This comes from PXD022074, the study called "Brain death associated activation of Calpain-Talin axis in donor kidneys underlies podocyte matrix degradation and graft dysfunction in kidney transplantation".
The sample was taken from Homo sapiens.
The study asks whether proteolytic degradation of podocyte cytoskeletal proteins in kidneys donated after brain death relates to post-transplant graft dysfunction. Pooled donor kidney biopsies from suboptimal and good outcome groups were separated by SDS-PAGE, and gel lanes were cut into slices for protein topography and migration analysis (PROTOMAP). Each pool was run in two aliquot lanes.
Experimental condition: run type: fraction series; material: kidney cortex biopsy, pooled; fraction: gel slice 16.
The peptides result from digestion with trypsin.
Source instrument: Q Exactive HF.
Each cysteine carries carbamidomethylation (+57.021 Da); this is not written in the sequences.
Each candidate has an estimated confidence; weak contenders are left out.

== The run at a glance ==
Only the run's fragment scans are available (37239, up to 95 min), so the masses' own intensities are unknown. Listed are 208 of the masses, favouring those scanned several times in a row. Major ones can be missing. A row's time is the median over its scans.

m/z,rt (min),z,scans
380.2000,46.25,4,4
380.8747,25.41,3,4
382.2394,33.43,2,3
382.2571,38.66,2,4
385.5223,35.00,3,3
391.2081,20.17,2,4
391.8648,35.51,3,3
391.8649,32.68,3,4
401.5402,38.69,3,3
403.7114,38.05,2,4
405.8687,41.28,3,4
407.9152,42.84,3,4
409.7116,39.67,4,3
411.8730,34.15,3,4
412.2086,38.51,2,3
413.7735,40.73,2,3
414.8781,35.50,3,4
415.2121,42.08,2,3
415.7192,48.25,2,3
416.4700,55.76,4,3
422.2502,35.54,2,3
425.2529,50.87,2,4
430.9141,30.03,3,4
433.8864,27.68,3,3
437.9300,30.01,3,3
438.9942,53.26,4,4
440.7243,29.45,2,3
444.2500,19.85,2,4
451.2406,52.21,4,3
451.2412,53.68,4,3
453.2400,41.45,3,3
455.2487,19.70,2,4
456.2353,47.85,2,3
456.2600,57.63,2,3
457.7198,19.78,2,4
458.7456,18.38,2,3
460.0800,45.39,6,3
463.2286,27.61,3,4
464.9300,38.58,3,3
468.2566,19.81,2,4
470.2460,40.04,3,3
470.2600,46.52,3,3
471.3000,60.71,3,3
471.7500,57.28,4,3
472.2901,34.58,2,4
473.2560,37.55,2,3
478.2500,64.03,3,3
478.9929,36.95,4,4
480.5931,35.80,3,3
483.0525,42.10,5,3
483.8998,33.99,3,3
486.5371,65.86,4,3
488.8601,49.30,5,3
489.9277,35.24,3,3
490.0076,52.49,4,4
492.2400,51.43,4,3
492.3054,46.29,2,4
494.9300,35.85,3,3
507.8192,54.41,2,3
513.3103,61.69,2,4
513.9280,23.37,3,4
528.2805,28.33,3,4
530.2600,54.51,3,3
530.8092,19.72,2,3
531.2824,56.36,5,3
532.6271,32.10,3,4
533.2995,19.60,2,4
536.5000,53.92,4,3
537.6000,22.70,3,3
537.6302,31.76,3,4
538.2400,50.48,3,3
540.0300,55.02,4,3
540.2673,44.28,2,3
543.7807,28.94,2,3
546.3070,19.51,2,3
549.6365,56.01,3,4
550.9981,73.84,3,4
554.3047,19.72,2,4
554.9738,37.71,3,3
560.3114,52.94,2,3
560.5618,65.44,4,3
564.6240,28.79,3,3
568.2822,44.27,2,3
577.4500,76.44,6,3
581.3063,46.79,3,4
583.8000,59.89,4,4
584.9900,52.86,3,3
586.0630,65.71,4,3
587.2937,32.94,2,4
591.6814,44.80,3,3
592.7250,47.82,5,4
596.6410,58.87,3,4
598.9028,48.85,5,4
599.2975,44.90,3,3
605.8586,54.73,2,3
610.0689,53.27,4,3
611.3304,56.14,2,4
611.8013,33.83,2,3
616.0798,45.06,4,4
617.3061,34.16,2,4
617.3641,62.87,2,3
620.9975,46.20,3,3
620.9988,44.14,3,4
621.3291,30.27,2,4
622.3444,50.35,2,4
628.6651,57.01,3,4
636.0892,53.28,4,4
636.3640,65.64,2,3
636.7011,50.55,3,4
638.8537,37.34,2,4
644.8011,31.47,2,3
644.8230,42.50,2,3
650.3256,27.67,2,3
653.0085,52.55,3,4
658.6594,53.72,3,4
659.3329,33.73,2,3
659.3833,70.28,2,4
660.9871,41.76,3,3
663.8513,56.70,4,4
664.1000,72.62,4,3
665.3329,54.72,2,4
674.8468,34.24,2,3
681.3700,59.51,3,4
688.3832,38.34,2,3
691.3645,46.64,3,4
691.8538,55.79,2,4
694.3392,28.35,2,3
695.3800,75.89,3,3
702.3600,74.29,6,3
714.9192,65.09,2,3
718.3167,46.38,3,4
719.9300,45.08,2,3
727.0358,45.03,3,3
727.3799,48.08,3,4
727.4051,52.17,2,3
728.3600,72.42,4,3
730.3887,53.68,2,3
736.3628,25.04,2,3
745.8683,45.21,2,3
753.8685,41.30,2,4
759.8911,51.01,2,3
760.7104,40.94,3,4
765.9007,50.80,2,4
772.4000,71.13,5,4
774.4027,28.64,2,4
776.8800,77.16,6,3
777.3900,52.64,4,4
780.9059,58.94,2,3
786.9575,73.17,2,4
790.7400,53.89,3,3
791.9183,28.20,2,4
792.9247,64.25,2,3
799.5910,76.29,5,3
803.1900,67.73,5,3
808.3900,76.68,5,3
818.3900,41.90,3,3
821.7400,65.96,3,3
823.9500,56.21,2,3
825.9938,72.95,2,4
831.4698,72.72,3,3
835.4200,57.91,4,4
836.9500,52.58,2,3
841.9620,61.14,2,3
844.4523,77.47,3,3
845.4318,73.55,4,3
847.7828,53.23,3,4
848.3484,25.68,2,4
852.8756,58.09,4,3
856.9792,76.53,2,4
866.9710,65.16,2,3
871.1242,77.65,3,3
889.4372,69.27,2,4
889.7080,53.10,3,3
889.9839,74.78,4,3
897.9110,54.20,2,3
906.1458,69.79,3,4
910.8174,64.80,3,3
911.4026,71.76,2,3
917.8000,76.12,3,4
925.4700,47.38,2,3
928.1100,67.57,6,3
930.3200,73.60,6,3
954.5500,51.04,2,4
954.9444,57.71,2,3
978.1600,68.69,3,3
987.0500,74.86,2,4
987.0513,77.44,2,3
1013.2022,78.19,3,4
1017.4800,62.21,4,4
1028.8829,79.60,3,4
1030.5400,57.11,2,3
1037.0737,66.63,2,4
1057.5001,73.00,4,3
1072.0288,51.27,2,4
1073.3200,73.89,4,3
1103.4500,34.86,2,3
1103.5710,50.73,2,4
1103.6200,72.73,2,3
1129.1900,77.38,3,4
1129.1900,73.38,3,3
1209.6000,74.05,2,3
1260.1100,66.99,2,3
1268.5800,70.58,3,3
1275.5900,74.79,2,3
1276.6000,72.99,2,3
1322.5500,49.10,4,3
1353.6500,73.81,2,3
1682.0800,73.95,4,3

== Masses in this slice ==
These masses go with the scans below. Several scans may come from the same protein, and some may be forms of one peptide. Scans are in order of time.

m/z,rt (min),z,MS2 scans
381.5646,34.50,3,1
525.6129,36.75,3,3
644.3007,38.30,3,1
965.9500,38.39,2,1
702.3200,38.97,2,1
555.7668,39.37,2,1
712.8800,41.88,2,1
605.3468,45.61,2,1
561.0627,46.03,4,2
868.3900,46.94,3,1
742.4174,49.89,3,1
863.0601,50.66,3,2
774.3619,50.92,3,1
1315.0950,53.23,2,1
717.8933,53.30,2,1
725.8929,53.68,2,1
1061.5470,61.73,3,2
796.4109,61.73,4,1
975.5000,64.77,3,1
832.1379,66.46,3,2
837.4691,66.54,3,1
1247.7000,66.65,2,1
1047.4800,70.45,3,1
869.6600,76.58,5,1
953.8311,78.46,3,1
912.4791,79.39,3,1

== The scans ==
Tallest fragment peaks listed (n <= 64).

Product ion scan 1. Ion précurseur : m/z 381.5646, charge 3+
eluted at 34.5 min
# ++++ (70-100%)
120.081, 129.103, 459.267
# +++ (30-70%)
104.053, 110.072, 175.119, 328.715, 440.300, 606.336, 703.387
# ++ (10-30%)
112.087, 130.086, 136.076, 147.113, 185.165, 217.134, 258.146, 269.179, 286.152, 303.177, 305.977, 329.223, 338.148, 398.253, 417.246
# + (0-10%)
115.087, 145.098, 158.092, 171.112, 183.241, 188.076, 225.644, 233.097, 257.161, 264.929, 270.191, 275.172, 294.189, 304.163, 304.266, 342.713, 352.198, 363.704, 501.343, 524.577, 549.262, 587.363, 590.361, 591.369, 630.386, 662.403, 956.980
Annotated peaks: y1 = 175.119; y2 = 303.177; y4 = 459.267; y5 = 606.336; y6 = 703.387; y6++ = 352.198; b3 = 440.300; b4++ = 269.179; b5++ = 342.713; y1-NH3 = 158.092; y2-NH3 = 286.152; b2-H2O = 294.189; int. FGV = 304.163; immonium R-NH3 = 112.087; immonium F = 120.081
Suggested sequence: (ac)-RLKPFGVQR
Chance of being right: 85%

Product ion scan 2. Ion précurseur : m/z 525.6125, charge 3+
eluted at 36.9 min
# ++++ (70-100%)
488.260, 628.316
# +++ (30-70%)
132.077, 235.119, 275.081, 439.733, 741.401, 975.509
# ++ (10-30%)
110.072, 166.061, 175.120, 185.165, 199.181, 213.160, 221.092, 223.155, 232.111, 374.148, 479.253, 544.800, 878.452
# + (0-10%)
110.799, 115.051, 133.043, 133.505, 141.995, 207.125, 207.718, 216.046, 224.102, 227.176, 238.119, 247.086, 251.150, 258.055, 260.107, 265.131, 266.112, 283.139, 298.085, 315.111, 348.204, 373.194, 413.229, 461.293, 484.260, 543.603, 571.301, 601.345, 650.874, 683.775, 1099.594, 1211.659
Annotated peaks: y1 = 175.120; y3 = 413.229; y4 = 484.260; y5 = 571.301; y6 = 628.316; y7 = 741.401; y8 = 878.452; y8++ = 439.733; y9 = 975.509; y9++ = 488.260; y10++ = 544.800; y11++ = 601.345; y12++ = 650.874; b2 = 275.081; b3 = 374.148; y9-H2O++ = 479.253; b2-NH3 = 258.055; a2 = 247.086; int. VI-CO = 185.165; int. IL-CO = 199.181; int. PH-CO = 207.125; int. VI = 213.160; int. HI-CO = 223.155; int. IL = 227.176; int. CV-CO = 232.111; int. PH = 235.119; int. HI = 251.150; int. CV = 260.107; int. LPH = 348.204; immonium H = 110.072; immonium C(cam) = 133.043
Suggested sequence: NCVILPHIGSATHR
Chance of being right: 99%

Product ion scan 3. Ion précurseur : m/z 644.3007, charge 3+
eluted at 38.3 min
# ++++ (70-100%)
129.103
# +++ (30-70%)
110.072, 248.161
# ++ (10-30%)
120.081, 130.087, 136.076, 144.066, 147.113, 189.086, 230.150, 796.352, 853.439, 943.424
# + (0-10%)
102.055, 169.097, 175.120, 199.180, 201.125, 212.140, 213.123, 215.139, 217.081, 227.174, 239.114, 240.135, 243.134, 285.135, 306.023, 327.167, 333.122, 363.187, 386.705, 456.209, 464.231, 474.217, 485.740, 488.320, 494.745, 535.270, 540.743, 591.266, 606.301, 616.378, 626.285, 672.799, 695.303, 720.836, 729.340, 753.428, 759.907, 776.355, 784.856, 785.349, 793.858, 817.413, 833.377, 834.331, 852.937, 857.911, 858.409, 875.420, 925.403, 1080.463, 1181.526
Annotated peaks: y1 = 147.113; y2 = 248.161; y3 = 363.187; y4 = 464.231; y5 = 535.270; y6 = 695.303; y7 = 796.352; y8 = 943.424; y9++ = 540.743; y10 = 1181.526; y10++ = 591.266; y11++ = 672.799; y12++ = 729.340; y13++ = 793.858; y14++ = 857.911; b2 = 217.081; b4 = 474.217; b8++ = 494.745; b13++ = 784.856; y1-H2O = 129.103; y1-NH3 = 130.087; y2-H2O = 230.150; y8-H2O = 925.403; y12-NH3++ = 720.836; y13-NH3++ = 785.349; b3-H2O = 327.167; b4-H2O = 456.209; b8-H2O++ = 485.740; a2 = 189.086; int. EI-CO = 215.139; int. TH = 239.114; int. EI = 243.134; int. HF = 285.135; int. TCA = 333.122; immonium E = 102.055; immonium H = 110.072; immonium F = 120.081; immonium Y = 136.076; y14++ 13C = 858.409
Suggested sequence: DTKEIYTHFTCATDTK
Chance of being right: 99%

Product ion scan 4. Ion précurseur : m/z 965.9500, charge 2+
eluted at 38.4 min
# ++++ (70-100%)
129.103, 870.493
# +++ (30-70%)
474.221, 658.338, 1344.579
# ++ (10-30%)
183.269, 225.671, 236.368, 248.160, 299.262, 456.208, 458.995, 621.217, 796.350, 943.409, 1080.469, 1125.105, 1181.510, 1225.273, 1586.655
The same neutral mass as scan 3, at another charge and at about the same time. Shared peaks include scan 3's b4, y2, y7, y8 and y10.
Annotated peaks: y2 = 248.160; y7 = 796.350; y8 = 943.409; y9 = 1080.469; y10 = 1181.510; y11 = 1344.579; b4 = 474.221; y1-H2O = 129.103; b4-H2O = 456.208
Suggested sequence: DTKEIYTHFTCATDTK
Chance of being right: 90%

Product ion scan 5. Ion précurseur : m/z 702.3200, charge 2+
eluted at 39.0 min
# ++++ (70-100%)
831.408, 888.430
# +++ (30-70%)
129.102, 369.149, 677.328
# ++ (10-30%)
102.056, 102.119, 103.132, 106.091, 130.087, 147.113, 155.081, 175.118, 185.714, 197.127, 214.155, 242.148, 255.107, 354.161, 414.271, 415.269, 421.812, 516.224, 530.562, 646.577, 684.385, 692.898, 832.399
Annotated peaks: none made
Suggested sequence: unassigned

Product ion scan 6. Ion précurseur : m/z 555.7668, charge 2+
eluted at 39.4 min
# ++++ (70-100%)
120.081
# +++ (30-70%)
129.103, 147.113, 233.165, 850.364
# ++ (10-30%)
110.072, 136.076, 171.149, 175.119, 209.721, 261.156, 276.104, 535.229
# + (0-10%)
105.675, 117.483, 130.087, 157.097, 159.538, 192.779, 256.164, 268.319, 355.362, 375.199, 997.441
Annotated peaks: y1 = 147.113; y3 = 375.199; y4 = 535.229; y8 = 997.441; b2 = 261.156; y1-H2O = 129.103; y1-NH3 = 130.087; a2 = 233.165; immonium F = 120.081
Suggested sequence: LFDSICNNK
Chance of being right: 99%

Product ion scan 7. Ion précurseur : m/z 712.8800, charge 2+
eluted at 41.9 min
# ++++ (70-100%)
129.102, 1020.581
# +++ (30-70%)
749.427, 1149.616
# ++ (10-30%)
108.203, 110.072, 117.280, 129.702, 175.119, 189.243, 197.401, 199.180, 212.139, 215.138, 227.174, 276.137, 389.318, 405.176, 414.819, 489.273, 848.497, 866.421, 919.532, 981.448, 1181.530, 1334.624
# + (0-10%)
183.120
Annotated peaks: y1 = 175.119; y4 = 489.273; y6 = 749.427; y7 = 848.497; y8 = 919.532; y9 = 1020.581; y10 = 1149.616; b2 = 276.137; b3 = 405.176; b2-CH4SO = 212.139
Suggested sequence: M(ox)KETAVFINISR
Chance of being right: 99%

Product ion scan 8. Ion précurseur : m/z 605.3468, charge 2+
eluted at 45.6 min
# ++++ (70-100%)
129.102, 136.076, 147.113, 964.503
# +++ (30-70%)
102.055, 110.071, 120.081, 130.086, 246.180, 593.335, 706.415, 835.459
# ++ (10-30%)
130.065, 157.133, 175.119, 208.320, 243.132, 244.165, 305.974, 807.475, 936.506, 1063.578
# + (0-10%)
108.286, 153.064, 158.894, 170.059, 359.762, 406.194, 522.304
Annotated peaks: y1 = 147.113; y2 = 246.180; b4 = 522.304; b5 = 593.335; b6 = 706.415; b7 = 835.459; b8 = 964.503; b9 = 1063.578; y1-H2O = 129.102; y1-NH3 = 130.086; a8 = 936.506; int. IE = 243.132; immonium E = 102.055
Suggested sequence: (+26)-RLPEAIEEVK
Chance of being right: 65%

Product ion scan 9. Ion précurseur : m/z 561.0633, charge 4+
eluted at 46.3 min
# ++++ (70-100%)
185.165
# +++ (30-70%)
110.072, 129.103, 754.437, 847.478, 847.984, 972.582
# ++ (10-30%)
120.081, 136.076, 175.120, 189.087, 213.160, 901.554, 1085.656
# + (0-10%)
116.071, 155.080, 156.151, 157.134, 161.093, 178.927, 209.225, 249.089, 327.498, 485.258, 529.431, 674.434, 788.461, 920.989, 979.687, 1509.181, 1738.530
Annotated peaks: y1 = 175.120; y6 = 788.461; y7 = 901.554; y8 = 972.582; y9 = 1085.656; y13++ = 754.437; y15++ = 847.478; y16++ = 920.989; b2 = 213.160; a2 = 185.165; int. ST-CO = 161.093; int. ST = 189.087; int. TM(ox) = 249.089; immonium H = 110.072; y15++ 13C = 847.984
Suggested sequence: VISTM(ox)SVGIDHLALDEIKKR
Chance of being right: 90%

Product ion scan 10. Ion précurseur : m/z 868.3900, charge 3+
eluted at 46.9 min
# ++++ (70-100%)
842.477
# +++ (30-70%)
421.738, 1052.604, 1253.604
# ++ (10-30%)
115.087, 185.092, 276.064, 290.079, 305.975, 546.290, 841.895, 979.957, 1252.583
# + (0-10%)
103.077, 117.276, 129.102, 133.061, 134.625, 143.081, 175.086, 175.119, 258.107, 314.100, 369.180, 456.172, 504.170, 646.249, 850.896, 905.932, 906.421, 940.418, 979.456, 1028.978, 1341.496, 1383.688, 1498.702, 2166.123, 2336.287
Annotated peaks: y1 = 175.119; y4 = 546.290; y7 = 842.477; y7++ = 421.738; y9 = 1052.604; y12 = 1383.688; y14++ = 850.896; y16++ = 979.456; y17++ = 1028.978; b2 = 143.081; b3 = 258.107; b6 = 646.249; y14-H2O++ = 841.895; y15-H2O++ = 905.932; y15-NH3++ = 906.421; a2 = 115.087; int. DC = 276.064; int. CE = 290.079; int. DCEV = 504.170; y16++ 13C = 979.957
Suggested sequence: AADCEVEQW(ox)DSDEPIPAKELER
Chance of being right: 35%

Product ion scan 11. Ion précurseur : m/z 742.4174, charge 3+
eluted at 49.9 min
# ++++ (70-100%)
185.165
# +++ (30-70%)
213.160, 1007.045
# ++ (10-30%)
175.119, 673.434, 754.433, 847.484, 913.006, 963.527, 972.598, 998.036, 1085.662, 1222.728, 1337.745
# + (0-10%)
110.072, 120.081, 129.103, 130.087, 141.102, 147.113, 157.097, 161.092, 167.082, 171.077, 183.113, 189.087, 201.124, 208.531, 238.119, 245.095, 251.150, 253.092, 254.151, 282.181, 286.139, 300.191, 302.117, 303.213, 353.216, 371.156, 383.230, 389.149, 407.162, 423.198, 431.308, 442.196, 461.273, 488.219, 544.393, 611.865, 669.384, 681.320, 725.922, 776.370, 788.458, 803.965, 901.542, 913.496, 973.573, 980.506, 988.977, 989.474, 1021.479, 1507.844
Against scan 9, the neutral mass is about 15.99 Da lighter. Recurring here: that scan's b2, y1, y6, y7, y8, y9, y13++ and y15++. Moved by the same mass, divided by the ion's charge: that scan's y16++ to 913.006.
Annotated peaks: y1 = 175.119; y2 = 303.213; y3 = 431.308; y4 = 544.393; y5 = 673.434; y6 = 788.458; y7 = 901.542; y8 = 972.598; y9 = 1085.662; y10 = 1222.728; y10++ = 611.865; y11 = 1337.745; y11++ = 669.384; y12++ = 725.922; y13 = 1507.844; y13++ = 754.433; y14++ = 803.965; y15++ = 847.484; y16++ = 913.006; y17++ = 963.527; y18++ = 1007.045; b2 = 213.160; b3 = 300.191; y18-H2O++ = 998.036; b3-H2O = 282.181; b4-H2O = 383.230; a2 = 185.165; int. VG-CO = 129.103; int. VG = 157.097; int. ST-CO = 161.092; int. ST-H2O = 171.077; int. IS-H2O = 183.113; int. ST = 189.087; int. IS = 201.124; int. HL = 251.150; int. DH = 253.092; int. GID = 286.139; int. STMS = 407.162; int. GIDH = 423.198; immonium H = 110.072
Suggested sequence: VISTMSVGIDHLALDEIKKR
Chance of being right: 99%

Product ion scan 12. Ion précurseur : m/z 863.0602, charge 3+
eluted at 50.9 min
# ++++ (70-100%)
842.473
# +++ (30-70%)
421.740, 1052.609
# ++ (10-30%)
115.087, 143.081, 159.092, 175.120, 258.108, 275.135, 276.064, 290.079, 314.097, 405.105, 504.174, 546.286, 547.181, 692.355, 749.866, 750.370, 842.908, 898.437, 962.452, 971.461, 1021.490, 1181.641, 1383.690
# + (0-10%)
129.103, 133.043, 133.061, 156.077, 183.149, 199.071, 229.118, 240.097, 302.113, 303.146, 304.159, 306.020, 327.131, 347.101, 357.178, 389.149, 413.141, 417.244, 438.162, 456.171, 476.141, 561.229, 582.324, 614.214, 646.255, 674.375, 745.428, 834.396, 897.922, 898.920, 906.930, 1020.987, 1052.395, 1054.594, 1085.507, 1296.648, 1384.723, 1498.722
Annotated peaks: y1 = 175.120; y2 = 304.159; y3 = 417.244; y4 = 546.286; y5 = 674.375; y6 = 745.428; y7 = 842.473; y7++ = 421.740; y9 = 1052.609; y10 = 1181.641; y12 = 1383.690; y12++ = 692.355; y13 = 1498.722; y13++ = 749.866; y14++ = 842.908; y15++ = 906.930; y16++ = 971.461; y17++ = 1020.987; y18++ = 1085.507; b2 = 143.081; b3 = 258.108; b5 = 547.181; b6 = 646.255; y10-H2O++ = 582.324; y14-NH3++ = 834.396; y15-H2O++ = 897.922; y15-NH3++ = 898.437; y16-H2O++ = 962.452; b3-H2O = 240.097; a2 = 115.087; int. EV = 229.118; int. DC = 276.064; int. CE = 290.079; int. WD = 302.113; int. ADC = 347.101; int. VEQ = 357.178; int. CEV = 389.149; int. DCE = 405.105; int. ADCE = 476.141; int. DCEV = 504.174; immonium C(cam) = 133.043; immonium W = 159.092; y13++ 13C = 750.370; y17++ 13C = 1021.490
Suggested sequence: AADCEVEQWDSDEPIPAKELER
Chance of being right: 99%

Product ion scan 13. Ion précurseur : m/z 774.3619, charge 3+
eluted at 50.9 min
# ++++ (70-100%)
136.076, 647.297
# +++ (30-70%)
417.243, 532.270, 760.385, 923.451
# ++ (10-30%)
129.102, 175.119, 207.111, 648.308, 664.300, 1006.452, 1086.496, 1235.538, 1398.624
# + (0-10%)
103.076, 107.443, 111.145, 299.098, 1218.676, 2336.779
Annotated peaks: y1 = 175.119; y3 = 417.243; y4 = 532.270; y5 = 647.297; y6 = 760.385; y7 = 923.451; y8 = 1086.496; b5 = 664.300; b8 = 1006.452; b12 = 1398.624; immonium Y = 136.076
Suggested sequence: SREYQLNDSAAYYLN(deam)DLER
Chance of being right: 99%

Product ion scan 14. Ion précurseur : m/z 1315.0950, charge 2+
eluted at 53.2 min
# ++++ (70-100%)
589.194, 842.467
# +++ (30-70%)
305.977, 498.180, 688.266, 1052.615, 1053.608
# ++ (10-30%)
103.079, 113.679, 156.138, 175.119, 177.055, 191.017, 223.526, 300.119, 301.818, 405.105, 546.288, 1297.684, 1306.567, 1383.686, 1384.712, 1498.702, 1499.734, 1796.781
Annotated peaks: y1 = 175.119; y4 = 546.288; y7 = 842.467; y9 = 1052.615; y12 = 1383.686; b3 = 300.119; b5 = 589.194; b6 = 688.266; prec-NH3++ = 1306.567; int. DCE = 405.105
Suggested sequence: (ac)-AADCEVEQWDSDEPIPAKELER
Chance of being right: 40%

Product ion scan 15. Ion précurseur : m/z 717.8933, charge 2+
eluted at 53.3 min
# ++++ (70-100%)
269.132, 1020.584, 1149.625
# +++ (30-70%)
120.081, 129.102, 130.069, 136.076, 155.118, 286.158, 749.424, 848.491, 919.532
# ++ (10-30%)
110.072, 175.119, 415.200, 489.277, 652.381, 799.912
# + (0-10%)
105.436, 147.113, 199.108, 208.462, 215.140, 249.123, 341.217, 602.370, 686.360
Relative to scan 7, this peptide measures about 10.03 Da heavier. The peaks in common include that scan's y1, y4, y6, y7, y8, y9 and y10. Shifted by that mass: scan 7's b2 to 286.158, b3 to 415.200.
Annotated peaks: y1 = 175.119; y4 = 489.277; y6 = 749.424; y7 = 848.491; y8 = 919.532; y9 = 1020.584; y10 = 1149.625; b2 = 286.158; b3 = 415.200; b6 = 686.360; b2-NH3 = 269.132; a1 = 130.069; int. INI = 341.217; immonium F = 120.081
Suggested sequence: (+26)-MKETAVFINISR
Chance of being right: 80%

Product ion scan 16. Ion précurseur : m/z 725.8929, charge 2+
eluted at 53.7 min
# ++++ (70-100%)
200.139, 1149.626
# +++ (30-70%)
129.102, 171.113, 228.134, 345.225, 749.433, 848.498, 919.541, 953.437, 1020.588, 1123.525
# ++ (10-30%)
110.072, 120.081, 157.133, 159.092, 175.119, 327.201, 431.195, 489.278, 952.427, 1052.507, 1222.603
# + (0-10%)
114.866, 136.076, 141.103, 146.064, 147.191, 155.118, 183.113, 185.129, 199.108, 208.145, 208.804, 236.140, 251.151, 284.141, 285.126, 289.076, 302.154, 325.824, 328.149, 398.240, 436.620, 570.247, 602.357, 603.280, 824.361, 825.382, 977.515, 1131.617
Against scan 7, the neutral mass is about 26.03 Da heavier. Shared peaks include that scan's y1, y4, y6, y7, y8, y9 and y10. Shifted by that mass: that scan's b2 to 302.154, b3 to 431.195.
Annotated peaks: y1 = 175.119; y4 = 489.278; y5 = 602.357; y6 = 749.433; y7 = 848.498; y8 = 919.541; y9 = 1020.588; y10 = 1149.626; b2 = 302.154; b3 = 431.195; b5 = 603.280; y10-H2O = 1131.617; b2-H2O = 284.141; b2-NH3 = 285.126; a1 = 146.064; immonium F = 120.081
Suggested sequence: (ac)-MKETAVFINISR
Chance of being right: 85%

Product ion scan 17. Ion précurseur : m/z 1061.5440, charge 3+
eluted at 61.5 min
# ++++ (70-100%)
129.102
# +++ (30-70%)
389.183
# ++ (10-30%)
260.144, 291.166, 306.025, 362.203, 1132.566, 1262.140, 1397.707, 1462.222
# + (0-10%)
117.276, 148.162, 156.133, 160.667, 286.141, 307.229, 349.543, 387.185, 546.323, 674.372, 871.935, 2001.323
Annotated peaks: y3 = 291.166; y4 = 362.203; y6 = 546.323; y7 = 674.372; y23++ = 1262.140; y26++ = 1397.707; y27++ = 1462.222; b2 = 260.144; b3 = 389.183; y1-H2O = 129.102
Suggested sequence: MKETAVFINISRGDVVNQDDLYQALASGK
Chance of being right: 90%

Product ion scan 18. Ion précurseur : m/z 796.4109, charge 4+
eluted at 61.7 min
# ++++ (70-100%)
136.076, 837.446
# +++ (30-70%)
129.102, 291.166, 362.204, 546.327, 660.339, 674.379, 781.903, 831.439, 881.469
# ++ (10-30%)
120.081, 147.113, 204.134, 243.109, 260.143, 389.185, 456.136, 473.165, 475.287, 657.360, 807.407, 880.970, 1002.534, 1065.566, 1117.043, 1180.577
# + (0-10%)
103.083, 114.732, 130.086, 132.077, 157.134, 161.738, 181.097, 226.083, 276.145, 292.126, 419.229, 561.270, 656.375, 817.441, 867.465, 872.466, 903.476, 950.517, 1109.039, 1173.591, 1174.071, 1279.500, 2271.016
Same neutral mass as scan 17, in a different charge state and at about the same time. Shared peaks include that scan's b2, b3, y3, y4, y6 and y7.
Annotated peaks: y1 = 147.113; y2 = 204.134; y3 = 291.166; y4 = 362.204; y5 = 475.287; y6 = 546.327; y7 = 674.379; y8 = 837.446; y8++ = 419.229; y10 = 1065.566; y11 = 1180.577; b2 = 260.143; b3 = 389.185; b5 = 561.270; b6 = 660.339; b7 = 807.407; b14++ = 781.903; b15++ = 831.439; b16++ = 880.970; b20++ = 1117.043; b21++ = 1173.591; y1-H2O = 129.102; y1-NH3 = 130.086; y7-H2O = 656.375; y7-NH3 = 657.360; b16-NH3++ = 872.466; int. NQ = 243.109; int. NQDD = 473.165; immonium F = 120.081; immonium Y = 136.076; b16++ 13C = 881.469
Suggested sequence: MKETAVFINISRGDVVNQDDLYQALASGK
Chance of being right: 99%

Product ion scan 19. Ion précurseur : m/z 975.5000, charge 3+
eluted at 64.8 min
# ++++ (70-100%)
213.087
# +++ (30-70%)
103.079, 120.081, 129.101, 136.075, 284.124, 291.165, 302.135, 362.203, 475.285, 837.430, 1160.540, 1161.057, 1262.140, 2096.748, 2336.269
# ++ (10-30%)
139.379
Annotated peaks: y3 = 291.165; y4 = 362.203; y5 = 475.285; y23++ = 1262.140; b3 = 302.135; y1-H2O = 129.101; b2-H2O = 213.087; b3-H2O = 284.124; immonium F = 120.081; immonium Y = 136.075
Suggested sequence: ETAVFINISRGDVVNQDDLYQALASGK via the M+1 peak
Chance of being right: 60%

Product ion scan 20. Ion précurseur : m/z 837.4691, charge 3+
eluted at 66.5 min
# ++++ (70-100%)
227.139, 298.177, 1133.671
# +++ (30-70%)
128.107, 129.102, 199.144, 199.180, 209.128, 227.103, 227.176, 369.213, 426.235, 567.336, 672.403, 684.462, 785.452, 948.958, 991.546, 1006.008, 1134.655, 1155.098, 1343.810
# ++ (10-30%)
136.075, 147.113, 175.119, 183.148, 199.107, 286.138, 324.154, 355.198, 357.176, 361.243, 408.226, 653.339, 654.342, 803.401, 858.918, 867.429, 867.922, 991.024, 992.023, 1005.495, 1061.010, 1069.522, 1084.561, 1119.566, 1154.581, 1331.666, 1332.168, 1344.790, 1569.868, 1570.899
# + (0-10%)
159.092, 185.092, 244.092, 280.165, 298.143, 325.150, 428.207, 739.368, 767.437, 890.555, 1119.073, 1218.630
Annotated peaks: y1 = 147.113; y3 = 361.243; y6 = 684.462; y10 = 1133.671; y10++ = 567.336; y12 = 1343.810; y12++ = 672.403; y14++ = 785.452; b2 = 227.139; b3 = 298.177; b4 = 369.213; b5 = 426.235; b7 = 654.342; y1-H2O = 129.102; b2-H2O = 209.128; b3-H2O = 280.165; b5-H2O = 408.226; a1 = 128.107; a2 = 199.144; int. SP = 185.092; int. PT = 199.107; int. LL-CO = 199.180; int. PE = 227.103; int. LL = 227.176; int. GLD = 286.138; int. PEP = 324.154; int. AGLD = 357.176
Suggested sequence: (ac)-IAAAGLDVTSPEPLPTNHPLLTLK
Chance of being right: 40%

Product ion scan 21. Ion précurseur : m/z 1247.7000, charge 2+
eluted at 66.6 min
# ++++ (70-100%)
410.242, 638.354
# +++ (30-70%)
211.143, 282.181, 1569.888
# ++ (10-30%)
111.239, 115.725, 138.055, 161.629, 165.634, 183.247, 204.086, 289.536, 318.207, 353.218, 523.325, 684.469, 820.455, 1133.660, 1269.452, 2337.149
Annotated peaks: y6 = 684.469; y10 = 1133.660; y14 = 1569.888; b2 = 211.143; b3 = 282.181; b4 = 353.218; b5 = 410.242; b6 = 523.325; b7 = 638.354; b9-H2O = 820.455
Suggested sequence: (+26)-IAAAGLDVTSPEPLPTNHPLLTLK
Chance of being right: 40%

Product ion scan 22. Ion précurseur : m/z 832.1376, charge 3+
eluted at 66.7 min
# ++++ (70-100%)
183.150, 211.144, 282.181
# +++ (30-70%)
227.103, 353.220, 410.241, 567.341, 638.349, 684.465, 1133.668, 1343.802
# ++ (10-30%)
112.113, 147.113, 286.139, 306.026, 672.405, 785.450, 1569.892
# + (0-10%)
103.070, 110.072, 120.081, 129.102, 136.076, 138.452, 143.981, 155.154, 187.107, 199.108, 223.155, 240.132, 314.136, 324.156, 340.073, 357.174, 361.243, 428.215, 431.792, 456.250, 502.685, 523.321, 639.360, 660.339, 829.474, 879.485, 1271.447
Annotated peaks: y1 = 147.113; y3 = 361.243; y6 = 684.465; y10 = 1133.668; y10++ = 567.341; y12 = 1343.802; y12++ = 672.405; y14 = 1569.892; y14++ = 785.450; y16++ = 879.485; b2 = 211.144; b3 = 282.181; b4 = 353.220; b5 = 410.241; b6 = 523.321; b7 = 638.349; y1-H2O = 129.102; a1 = 112.113; a2 = 183.150; int. PT = 199.108; int. PE = 227.103; int. GLD = 286.139; int. SPE = 314.136; int. PEP = 324.156; int. AGLD = 357.174; immonium H = 110.072
Suggested sequence: (+26)-IAAAGLDVTSPEPLPTNHPLLTLK
Chance of being right: 90%

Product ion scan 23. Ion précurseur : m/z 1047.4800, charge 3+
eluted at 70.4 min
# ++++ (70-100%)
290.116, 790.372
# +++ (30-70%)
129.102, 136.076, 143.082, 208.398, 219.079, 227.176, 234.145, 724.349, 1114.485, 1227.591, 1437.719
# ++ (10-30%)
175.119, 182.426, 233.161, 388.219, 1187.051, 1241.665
Annotated peaks: y1 = 175.119; y6 = 724.349; y9 = 1114.485; y10 = 1227.591; y12 = 1437.719; b2 = 219.079; b3 = 290.116; int. II = 227.176; immonium Y = 136.076
Suggested sequence: SMAMSEDFVMEMGKQPIIFENPMYSAR via the M+1 peak
Chance of being right: 90%

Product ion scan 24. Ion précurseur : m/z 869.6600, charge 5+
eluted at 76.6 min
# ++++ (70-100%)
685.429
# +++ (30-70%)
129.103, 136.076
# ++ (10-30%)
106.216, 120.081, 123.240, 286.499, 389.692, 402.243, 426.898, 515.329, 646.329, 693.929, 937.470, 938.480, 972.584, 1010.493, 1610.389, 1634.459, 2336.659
Annotated peaks: y4 = 402.243; y5 = 515.329; y7 = 685.429; y10 = 972.584; b8 = 938.480; b26+++ = 1010.493; immonium Y = 136.076
Suggested sequence: RLPEAIEEVKN(deam)GGWTSWKPLWLCGYGLTQSTVGIIGLGR via the M+1 peak
Chance of being right: 45%
Also possible: RLPEAIEEVKNGGWTSWKPLWLCGYGLTQSTVGIIGLGR via the M+2 peak 10%
A deamidated peptide is hard to tell from a heavier isotope of the unmodified one.

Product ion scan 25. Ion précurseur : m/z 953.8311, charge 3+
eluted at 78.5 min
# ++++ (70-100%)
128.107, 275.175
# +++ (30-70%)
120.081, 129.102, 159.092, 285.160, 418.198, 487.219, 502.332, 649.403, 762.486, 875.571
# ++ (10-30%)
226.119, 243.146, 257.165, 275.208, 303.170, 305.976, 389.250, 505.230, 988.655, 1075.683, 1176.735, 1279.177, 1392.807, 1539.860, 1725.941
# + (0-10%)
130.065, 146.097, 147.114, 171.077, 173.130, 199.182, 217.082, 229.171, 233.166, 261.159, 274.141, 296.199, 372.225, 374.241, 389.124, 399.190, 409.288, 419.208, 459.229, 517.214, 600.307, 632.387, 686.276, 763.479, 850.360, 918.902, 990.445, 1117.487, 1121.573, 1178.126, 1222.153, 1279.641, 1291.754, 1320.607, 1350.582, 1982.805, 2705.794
Annotated peaks: y1 = 147.114; y2 = 275.208; y3 = 389.250; y4 = 502.332; y5 = 649.403; y6 = 762.486; y7 = 875.571; y8 = 988.655; y9 = 1075.683; y10 = 1176.735; y11 = 1291.754; y12 = 1392.807; y13 = 1539.860; y14 = 1725.941; y18++ = 1121.573; y19++ = 1178.126; y21++ = 1279.177; b2 = 303.170; b3 = 418.198; b4 = 505.230; b10 = 1320.607; y1-H2O = 129.102; y3-NH3 = 372.225; b2-H2O = 285.160; b4-H2O = 487.219; b5-H2O = 600.307; b9-NH3 = 1117.487; a1 = 128.107; a2 = 275.175; int. TD = 217.082; int. LF-CO = 233.166; int. NK = 243.146; int. LF = 261.159; int. ILF = 374.241; int. CNN = 389.124; int. CNNK = 517.214; immonium F = 120.081; immonium W = 159.092
Suggested sequence: (ac)-LFDSICNNKWFTDTSIILFLNKK
Chance of being right: 90%

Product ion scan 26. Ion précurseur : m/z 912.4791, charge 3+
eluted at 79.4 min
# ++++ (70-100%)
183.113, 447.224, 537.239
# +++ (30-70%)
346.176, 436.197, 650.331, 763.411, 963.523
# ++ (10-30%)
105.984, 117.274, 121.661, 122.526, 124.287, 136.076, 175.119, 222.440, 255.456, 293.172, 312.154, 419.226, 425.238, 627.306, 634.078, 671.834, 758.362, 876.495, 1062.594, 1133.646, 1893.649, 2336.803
Annotated peaks: y1 = 175.119; y3 = 436.197; y4 = 537.239; y5 = 650.331; y6 = 763.411; y7 = 876.495; y8 = 963.523; y9 = 1062.594; y10 = 1133.646; b2 = 183.113; b3 = 346.176; b4 = 447.224; b7 = 758.362; a4 = 419.226; int. PDV = 312.154; int. PDVL = 425.238; immonium Y = 136.076
Suggested sequence: (+26)-VGYTPDVLTDTTAELAVSLLLTTCR
Chance of being right: 90%

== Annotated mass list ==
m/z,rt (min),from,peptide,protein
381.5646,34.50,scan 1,(ac)-RLKPFGVQR,GRHPR
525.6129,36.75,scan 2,NCVILPHIGSATHR,GRHPR
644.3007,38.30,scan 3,DTKEIYTHFTCATDTK,GNAI2 (or a close relative)
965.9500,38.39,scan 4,DTKEIYTHFTCATDTK,GNAI2 (or a close relative)
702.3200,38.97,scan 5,not assigned,-
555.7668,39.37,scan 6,LFDSICNNK,GNAI2 (or a close relative)
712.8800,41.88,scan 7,M(ox)KETAVFINISR,GRHPR
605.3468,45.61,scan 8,(+26)-RLPEAIEEVK (uncertain),"GRHPR, if the peptide is right"
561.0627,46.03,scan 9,VISTM(ox)SVGIDHLALDEIKKR,GRHPR
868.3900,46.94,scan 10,AADCEVEQW(ox)DSDEPIPAKELER (only a guess),"GRHPR, if the peptide is right"
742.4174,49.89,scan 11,VISTMSVGIDHLALDEIKKR,GRHPR
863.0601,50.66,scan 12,AADCEVEQWDSDEPIPAKELER,GRHPR
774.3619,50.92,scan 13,SREYQLNDSAAYYLN(deam)DLER,GNAI2
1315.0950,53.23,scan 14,(ac)-AADCEVEQWDSDEPIPAKELER (only a guess),"GRHPR, if the peptide is right"
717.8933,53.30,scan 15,(+26)-MKETAVFINISR (uncertain),"GRHPR, if the peptide is right"
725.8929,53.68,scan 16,(ac)-MKETAVFINISR,GRHPR
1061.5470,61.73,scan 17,MKETAVFINISRGDVVNQDDLYQALASGK,GRHPR
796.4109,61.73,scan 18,MKETAVFINISRGDVVNQDDLYQALASGK,GRHPR
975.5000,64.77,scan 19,ETAVFINISRGDVVNQDDLYQALASGK via the M+1 peak (uncertain),"GRHPR, if the peptide is right"
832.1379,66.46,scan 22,(+26)-IAAAGLDVTSPEPLPTNHPLLTLK,GRHPR
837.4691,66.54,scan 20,(ac)-IAAAGLDVTSPEPLPTNHPLLTLK (only a guess),"GRHPR, if the peptide is right"
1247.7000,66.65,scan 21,(+26)-IAAAGLDVTSPEPLPTNHPLLTLK (only a guess),"GRHPR, if the peptide is right"
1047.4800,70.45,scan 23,SMAMSEDFVMEMGKQPIIFENPMYSAR via the M+1 peak,LRP2
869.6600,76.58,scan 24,RLPEAIEEVKN(deam)GGWTSWKPLWLCGYGLTQSTVGIIGLGR via the M+1 peak (only a guess),"GRHPR, if the peptide is right"
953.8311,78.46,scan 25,(ac)-LFDSICNNKWFTDTSIILFLNKK,GNAI2 (or a close relative)
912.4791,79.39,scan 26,(+26)-VGYTPDVLTDTTAELAVSLLLTTCR,GRHPR

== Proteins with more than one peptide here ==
- Scans 1, 2, 7, 9, 11, 12, 16, 17, 18, 22 and 26: 8 peptides of Glyoxylate reductase/hydroxypyruvate reductase (GRHPR, Q9UBQ7). These scans cover residues 26-47, 77-96, 100-124, 171-179 and 234-300 of its 328 residues. Scans 8, 10, 14, 15, 19, 20, 21 and 24 may belong here too.
- Scans 3, 4, 6, 13 and 25: 4 peptides of Guanine nucleotide-binding protein G(i) subunit alpha-2 (GNAI2, P04899). These scans cover residues 144-162, 250-272 and 316-331 of its 355 residues. 3 of the peptides could also come from a close relative.